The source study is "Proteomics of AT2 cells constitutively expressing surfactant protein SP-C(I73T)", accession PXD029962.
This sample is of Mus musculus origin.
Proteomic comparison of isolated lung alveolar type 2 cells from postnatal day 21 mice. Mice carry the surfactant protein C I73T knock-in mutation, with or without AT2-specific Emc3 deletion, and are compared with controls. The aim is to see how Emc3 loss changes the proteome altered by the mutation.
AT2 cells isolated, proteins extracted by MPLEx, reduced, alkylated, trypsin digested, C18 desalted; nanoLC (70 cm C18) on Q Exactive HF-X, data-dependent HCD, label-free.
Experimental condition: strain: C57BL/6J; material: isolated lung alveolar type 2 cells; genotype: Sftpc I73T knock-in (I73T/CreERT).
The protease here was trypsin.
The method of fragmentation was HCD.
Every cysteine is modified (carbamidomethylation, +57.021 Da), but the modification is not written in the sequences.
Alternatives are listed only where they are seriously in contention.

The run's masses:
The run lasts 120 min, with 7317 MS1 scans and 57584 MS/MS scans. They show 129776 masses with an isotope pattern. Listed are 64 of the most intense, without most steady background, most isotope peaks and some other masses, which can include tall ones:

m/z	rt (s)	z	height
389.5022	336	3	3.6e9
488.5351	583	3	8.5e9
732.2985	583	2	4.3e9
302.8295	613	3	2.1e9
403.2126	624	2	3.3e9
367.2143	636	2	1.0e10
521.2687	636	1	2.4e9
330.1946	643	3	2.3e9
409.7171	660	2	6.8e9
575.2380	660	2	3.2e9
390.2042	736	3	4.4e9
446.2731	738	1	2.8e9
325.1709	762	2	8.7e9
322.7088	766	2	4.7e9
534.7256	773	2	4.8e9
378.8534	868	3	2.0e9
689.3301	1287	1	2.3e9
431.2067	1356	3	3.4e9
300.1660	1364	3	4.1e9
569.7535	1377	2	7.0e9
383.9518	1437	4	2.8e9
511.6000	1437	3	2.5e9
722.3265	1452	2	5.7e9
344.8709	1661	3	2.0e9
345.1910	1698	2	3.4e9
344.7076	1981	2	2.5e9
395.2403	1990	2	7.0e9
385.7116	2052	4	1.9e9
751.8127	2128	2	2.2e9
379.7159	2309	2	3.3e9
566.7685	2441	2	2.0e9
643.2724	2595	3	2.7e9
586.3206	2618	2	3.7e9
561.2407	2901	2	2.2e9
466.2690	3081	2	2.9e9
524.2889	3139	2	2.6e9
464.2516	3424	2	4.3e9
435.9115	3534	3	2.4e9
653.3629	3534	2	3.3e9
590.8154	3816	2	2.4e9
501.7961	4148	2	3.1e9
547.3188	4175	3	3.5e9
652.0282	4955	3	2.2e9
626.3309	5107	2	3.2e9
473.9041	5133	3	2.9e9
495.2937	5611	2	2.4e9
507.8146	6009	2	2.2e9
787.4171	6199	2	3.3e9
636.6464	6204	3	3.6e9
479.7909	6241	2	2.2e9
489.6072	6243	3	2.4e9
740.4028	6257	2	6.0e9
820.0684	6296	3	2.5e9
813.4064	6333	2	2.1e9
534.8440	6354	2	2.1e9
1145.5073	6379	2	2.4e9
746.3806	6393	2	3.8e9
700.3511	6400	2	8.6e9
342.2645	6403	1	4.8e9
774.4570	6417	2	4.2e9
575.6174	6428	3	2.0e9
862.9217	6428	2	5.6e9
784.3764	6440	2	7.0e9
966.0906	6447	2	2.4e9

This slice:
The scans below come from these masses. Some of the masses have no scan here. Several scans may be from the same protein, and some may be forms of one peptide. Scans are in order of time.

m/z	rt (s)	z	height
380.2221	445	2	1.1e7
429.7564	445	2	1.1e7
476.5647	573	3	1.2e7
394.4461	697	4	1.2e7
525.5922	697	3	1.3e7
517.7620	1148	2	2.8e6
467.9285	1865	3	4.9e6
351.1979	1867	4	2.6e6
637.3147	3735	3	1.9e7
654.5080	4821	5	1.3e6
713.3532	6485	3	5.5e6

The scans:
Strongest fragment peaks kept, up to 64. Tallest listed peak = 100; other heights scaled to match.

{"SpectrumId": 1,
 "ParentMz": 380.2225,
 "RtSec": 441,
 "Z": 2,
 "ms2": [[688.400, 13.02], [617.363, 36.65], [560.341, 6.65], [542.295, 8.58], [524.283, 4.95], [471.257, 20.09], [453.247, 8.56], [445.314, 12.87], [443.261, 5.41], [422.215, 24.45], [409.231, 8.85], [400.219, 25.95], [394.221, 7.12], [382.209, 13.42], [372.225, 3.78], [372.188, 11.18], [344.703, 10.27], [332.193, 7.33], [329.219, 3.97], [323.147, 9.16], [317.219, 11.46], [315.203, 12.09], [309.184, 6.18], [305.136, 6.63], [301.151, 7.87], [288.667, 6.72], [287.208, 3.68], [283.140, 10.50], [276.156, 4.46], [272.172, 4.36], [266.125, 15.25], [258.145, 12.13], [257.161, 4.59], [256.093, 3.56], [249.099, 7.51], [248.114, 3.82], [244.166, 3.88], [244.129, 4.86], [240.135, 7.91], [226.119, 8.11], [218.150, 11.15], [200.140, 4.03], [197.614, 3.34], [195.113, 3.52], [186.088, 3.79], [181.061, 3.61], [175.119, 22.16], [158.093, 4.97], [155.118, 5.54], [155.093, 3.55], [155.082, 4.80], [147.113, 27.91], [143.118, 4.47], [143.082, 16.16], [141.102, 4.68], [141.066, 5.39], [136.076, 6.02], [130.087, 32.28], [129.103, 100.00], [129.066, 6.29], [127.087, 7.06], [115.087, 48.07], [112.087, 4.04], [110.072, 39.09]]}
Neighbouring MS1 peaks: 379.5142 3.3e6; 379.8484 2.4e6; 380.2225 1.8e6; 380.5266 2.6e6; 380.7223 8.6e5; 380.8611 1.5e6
Ion assignments: 147.113 is y1 +K, 218.150 is y2 +A, 317.219 is y3 +V, 445.314 is y4 +K, 560.341 is y5 +D, 617.363 is y6 +G, 309.184 is y6++, 688.400 is y7 +A, 344.703 is y7++, 143.082 is b2 +AA, 542.295 is b6, 129.103 is y1-H2O, 130.087 is y1-NH3, 200.140 is y2-H2O, 524.283 is b6-H2O, 115.087 is a2, 301.151 is int GDK, 372.188 is int AGDK, 400.219 is int GDKV
Sequences that fit: {"AAGDKVAK": "99%"}
From: Pyruvate carboxylase, mitochondrial (Pc, Q05920)

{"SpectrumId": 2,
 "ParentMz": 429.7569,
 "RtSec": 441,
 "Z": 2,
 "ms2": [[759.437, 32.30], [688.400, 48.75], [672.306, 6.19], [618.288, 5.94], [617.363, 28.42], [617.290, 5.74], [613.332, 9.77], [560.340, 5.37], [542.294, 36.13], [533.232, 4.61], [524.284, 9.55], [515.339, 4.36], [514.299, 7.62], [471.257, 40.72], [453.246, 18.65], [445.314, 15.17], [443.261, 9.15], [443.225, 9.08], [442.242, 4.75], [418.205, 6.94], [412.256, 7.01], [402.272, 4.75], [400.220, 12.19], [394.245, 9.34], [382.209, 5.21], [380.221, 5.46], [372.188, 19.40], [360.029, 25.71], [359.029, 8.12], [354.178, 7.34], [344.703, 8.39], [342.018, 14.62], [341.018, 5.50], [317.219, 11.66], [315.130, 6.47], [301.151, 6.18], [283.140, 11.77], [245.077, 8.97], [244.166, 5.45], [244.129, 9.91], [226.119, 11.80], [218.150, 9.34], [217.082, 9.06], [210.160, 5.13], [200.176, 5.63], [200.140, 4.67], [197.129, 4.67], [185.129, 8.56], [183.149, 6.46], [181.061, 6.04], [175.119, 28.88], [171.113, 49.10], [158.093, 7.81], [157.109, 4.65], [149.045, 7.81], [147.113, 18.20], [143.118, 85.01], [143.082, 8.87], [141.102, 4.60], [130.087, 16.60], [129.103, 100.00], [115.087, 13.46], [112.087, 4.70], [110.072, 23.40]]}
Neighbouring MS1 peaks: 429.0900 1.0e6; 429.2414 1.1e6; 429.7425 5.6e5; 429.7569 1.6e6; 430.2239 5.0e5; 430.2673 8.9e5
Relative to scan 1, the neutral mass is about 99.07 Da heavier. The two peak together, so the shorter may have broken off the longer in the ion source. The peaks in common include scan 1's y1, y2, y3, y4, y5, y6, y7 and y7++.
Ion assignments: 147.113 is y1 +K, 218.150 is y2 +A, 317.219 is y3 +V, 445.314 is y4 +K, 560.340 is y5 +D, 617.363 is y6 +G, 688.400 is y7 +A, 344.703 is y7++, 759.437 is y8 +A, 380.221 is y8++, 171.113 is b2 +VA, 542.294 is b6, 129.103 is y1-H2O, 130.087 is y1-NH3, 200.140 is y2-H2O, 524.284 is b6-H2O, 143.118 is a2, 514.299 is a6, 115.087 is int AA-CO, 143.082 is int AA, 244.129 is int DK, 301.151 is int GDK, 315.130 is int AAGD, 372.188 is int AGDK, 400.220 is int GDKV
Sequences that fit: {"VAAGDKVAK": "99%"}
From: Pyruvate carboxylase, mitochondrial (Pc, Q05920)

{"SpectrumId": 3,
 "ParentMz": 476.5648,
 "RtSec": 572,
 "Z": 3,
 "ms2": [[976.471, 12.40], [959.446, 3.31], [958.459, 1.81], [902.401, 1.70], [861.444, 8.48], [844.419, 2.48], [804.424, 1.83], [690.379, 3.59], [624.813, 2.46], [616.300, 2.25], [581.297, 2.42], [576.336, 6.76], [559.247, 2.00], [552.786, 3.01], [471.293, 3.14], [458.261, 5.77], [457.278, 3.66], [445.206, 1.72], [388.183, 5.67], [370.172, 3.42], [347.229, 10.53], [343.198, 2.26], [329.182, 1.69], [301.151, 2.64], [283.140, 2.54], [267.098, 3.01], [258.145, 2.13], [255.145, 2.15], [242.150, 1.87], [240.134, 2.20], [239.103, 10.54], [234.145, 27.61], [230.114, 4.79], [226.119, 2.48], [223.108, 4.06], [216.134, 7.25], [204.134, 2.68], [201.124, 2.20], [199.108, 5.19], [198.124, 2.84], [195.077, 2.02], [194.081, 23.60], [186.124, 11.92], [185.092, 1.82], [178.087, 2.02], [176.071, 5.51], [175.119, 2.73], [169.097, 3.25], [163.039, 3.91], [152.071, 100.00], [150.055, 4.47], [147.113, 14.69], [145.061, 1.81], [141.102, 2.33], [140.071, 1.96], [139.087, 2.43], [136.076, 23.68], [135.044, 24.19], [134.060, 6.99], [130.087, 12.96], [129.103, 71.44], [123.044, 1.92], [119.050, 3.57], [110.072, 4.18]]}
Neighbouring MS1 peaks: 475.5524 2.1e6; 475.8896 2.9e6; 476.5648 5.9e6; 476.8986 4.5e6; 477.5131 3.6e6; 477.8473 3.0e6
Ion assignments: nothing assigned
Sequences that fit: unidentified

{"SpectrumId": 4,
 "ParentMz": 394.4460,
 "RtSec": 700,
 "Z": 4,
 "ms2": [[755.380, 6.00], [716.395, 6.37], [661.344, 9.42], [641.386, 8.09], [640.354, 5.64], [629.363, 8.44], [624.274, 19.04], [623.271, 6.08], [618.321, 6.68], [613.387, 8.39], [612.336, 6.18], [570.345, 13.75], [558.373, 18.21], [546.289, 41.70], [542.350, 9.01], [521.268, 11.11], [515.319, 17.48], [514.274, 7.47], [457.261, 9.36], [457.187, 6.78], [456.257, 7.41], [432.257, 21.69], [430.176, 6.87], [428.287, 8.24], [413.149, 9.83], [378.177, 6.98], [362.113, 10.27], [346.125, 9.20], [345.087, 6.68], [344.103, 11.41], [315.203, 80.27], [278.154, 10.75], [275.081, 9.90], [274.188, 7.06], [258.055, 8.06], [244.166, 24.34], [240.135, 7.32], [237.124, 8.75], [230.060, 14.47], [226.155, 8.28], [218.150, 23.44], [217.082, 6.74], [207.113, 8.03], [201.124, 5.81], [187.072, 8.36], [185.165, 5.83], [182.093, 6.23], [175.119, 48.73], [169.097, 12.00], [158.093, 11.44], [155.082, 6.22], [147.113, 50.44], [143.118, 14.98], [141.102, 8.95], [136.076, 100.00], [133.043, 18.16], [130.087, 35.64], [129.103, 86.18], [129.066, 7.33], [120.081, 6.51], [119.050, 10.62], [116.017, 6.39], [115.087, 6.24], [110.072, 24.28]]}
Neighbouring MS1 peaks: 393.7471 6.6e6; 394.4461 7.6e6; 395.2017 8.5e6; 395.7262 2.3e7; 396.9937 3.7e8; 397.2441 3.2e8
Ion assignments: 175.119 is y1 +R, 432.257 is y3 +KE, 640.354 is y5 +AH, 755.380 is y6 +D, 158.093 is y1-NH3, 182.093 is b2-H2O, 110.072 is imm(H), 136.076 is imm(Y)
Sequences that fit: {"QAGEVTYADAHKER": "90%"}
From: Serine/arginine-rich splicing factor 6 (Srsf6, Q3TWW8)

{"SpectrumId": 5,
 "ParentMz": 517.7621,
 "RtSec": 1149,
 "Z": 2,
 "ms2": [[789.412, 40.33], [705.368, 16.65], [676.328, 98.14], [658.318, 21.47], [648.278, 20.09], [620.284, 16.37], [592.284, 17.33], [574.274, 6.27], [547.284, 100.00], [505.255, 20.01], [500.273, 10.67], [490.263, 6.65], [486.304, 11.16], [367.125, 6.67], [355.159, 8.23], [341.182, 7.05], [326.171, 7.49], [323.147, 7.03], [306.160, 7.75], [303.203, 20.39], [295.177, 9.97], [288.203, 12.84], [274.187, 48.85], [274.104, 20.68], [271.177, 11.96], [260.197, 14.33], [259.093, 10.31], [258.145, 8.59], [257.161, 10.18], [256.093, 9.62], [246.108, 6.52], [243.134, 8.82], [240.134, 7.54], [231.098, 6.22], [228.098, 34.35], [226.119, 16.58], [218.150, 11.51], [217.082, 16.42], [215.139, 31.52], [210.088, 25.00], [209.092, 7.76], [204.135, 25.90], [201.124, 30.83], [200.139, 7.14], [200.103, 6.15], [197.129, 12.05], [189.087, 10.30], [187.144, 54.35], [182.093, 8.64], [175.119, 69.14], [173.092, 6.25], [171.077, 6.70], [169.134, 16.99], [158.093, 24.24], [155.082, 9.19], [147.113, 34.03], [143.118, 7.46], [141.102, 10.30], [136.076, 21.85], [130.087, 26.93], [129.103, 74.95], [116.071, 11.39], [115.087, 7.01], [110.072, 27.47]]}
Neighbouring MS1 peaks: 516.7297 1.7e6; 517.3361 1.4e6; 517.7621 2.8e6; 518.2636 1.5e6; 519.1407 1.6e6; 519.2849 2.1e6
Ion assignments: 175.119 is y1 +R, 274.187 is y2 +V, 490.263 is y4 +SE, 547.284 is y5 +G, 676.328 is y6 +E, 789.412 is y7 +L, 246.108 is b3 +GST, 158.093 is y1-NH3, 257.161 is y2-NH3, 658.318 is y6-H2O, 228.098 is b3-H2O, 341.182 is b4-H2O, 256.093 is int EGS-H2O, 274.104 is int EGS
Sequences that fit: {"GSTLEGSEVR": "99%"}
From: Eukaryotic translation initiation factor 2D (Eif2d, Q61211)

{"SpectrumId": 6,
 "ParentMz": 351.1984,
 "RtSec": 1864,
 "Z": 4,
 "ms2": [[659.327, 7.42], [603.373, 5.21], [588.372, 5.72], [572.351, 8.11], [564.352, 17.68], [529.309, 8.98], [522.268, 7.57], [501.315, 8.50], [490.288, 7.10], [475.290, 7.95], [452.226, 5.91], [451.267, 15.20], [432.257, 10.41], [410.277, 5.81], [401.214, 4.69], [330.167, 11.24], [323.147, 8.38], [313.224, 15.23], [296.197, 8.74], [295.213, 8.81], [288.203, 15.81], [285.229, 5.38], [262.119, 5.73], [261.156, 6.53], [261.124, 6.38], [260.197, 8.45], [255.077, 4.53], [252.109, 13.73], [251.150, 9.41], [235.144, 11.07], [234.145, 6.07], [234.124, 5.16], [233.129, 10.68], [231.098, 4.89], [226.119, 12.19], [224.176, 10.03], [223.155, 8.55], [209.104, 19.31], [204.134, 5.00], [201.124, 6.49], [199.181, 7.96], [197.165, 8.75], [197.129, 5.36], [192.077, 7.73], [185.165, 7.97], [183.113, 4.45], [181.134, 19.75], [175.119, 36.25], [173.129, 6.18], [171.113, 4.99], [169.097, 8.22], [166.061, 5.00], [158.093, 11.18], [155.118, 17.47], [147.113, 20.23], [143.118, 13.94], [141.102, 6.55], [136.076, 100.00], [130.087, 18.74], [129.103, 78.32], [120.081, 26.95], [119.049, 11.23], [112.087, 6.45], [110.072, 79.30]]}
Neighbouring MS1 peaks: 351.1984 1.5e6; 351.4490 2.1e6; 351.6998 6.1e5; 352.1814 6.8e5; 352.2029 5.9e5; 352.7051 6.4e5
Ion assignments: 147.113 is y1 +K, 261.156 is y2 +N, 522.268 is y4 +NF, 659.327 is y5 +H, 330.167 is y5++, 313.224 is b3 +KIA, 410.277 is b4 +P, 129.103 is y1-H2O, 130.087 is y1-NH3, 224.176 is b2-H2O, 295.213 is b3-H2O, 296.197 is b3-NH3, 197.129 is b4-NH3++, 285.229 is a3, 323.147 is int AHN, 110.072 is imm(H), 120.081 is imm(F), 136.076 is imm(Y)
Sequences that fit: {"KIAPYVAHNFNK": "99%"}
From: Pyruvate carboxylase, mitochondrial (Pc, Q05920)

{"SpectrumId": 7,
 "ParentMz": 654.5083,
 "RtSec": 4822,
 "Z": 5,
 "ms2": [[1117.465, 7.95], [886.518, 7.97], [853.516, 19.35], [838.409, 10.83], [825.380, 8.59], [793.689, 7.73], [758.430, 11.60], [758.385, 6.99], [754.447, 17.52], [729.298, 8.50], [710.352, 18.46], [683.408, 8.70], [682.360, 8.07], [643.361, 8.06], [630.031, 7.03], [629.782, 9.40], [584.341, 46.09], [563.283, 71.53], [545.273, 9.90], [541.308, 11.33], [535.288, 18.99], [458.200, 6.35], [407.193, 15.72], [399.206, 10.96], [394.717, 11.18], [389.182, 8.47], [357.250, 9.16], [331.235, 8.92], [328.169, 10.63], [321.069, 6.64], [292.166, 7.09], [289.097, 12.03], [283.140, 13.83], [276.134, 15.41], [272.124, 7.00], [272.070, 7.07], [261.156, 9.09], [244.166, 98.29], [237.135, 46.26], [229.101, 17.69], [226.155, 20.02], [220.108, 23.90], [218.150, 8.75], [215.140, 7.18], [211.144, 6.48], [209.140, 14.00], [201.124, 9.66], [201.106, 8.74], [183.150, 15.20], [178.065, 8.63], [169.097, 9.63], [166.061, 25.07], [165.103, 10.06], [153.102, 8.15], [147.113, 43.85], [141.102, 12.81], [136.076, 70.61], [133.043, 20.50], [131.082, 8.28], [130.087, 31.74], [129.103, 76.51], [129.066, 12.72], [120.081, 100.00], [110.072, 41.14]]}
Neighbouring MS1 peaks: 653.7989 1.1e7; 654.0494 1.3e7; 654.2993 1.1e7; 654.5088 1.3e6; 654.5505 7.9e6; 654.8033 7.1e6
Ion assignments: nothing assigned
Sequences that fit: no confident match

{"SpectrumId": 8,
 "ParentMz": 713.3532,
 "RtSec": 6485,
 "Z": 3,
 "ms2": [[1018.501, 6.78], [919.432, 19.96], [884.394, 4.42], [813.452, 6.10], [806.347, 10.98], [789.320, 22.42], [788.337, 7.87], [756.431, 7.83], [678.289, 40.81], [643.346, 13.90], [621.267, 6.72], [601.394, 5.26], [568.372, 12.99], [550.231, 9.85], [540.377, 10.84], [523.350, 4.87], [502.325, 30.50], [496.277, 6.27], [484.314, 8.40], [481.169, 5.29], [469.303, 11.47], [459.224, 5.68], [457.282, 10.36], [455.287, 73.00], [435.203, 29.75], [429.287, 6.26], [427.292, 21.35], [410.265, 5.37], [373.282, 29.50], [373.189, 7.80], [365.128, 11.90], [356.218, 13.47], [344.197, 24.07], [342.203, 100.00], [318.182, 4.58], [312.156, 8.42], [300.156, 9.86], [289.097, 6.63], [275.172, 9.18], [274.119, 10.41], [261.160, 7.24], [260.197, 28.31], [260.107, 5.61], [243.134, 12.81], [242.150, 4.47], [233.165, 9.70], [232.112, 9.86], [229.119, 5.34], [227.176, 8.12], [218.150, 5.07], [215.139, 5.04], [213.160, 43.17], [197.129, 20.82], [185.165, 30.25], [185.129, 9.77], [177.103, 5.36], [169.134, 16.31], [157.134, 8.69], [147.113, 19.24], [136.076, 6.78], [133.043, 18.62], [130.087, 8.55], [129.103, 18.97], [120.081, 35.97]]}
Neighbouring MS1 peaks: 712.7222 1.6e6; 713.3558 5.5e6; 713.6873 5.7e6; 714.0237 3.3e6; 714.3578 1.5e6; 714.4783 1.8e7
Ion assignments: 147.113 is y1 +K, 218.150 is y2 +A, 275.172 is y3 +G, 435.203 is y4 +C, 550.231 is y5 +D, 621.267 is y6 +A, 678.289 is y7 +G, 806.347 is y8 +Q, 919.432 is y9 +L, 1018.501 is y10 +V, 185.129 is b2 +LA, 300.156 is b3 +D, 496.277 is b5 +PV, 643.346 is b6 +F, 756.431 is b7 +I, 813.452 is b8 +G, 129.103 is y1-H2O, 130.087 is y1-NH3, 788.337 is y8-H2O, 789.320 is y8-NH3, 157.134 is a2, 289.097 is int CGA, 312.156 is int DPV, 318.182 is int FIG, 344.197 is int PVF, 365.128 is int GFC, 373.189 is int CVL, 457.282 is int PVFI, 459.224 is int DPVF, 120.081 is imm(F), 133.043 is imm(C(cam))
Sequences that fit: {"LADPVFIGFCVLQGADCGAK": "99%"}
From: UDP-N-acetylhexosamine pyrophosphorylase-like protein 1 (Uap1l1, Q3TW96)

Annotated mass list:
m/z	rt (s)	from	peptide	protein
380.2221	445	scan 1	AAGDKVAK	Pc
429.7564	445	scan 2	VAAGDKVAK	Pc
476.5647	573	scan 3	unknown	-
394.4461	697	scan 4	QAGEVTYADAHKER	Srsf6
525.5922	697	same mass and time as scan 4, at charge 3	QAGEVTYADAHKER	Srsf6
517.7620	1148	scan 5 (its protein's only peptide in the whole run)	GSTLEGSEVR	Eif2d (rests on one peptide)
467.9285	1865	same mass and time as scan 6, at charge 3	KIAPYVAHNFNK	Pc
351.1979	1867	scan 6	KIAPYVAHNFNK	Pc
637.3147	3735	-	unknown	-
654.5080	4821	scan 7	unknown	-
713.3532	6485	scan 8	LADPVFIGFCVLQGADCGAK	Uap1l1

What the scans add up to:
- Scans 1, 2 and 6: 3 peptides of Pyruvate carboxylase, mitochondrial (Pc, Q05920). These scans cover residues 589-600 and 1125-1133 of its 1178 residues.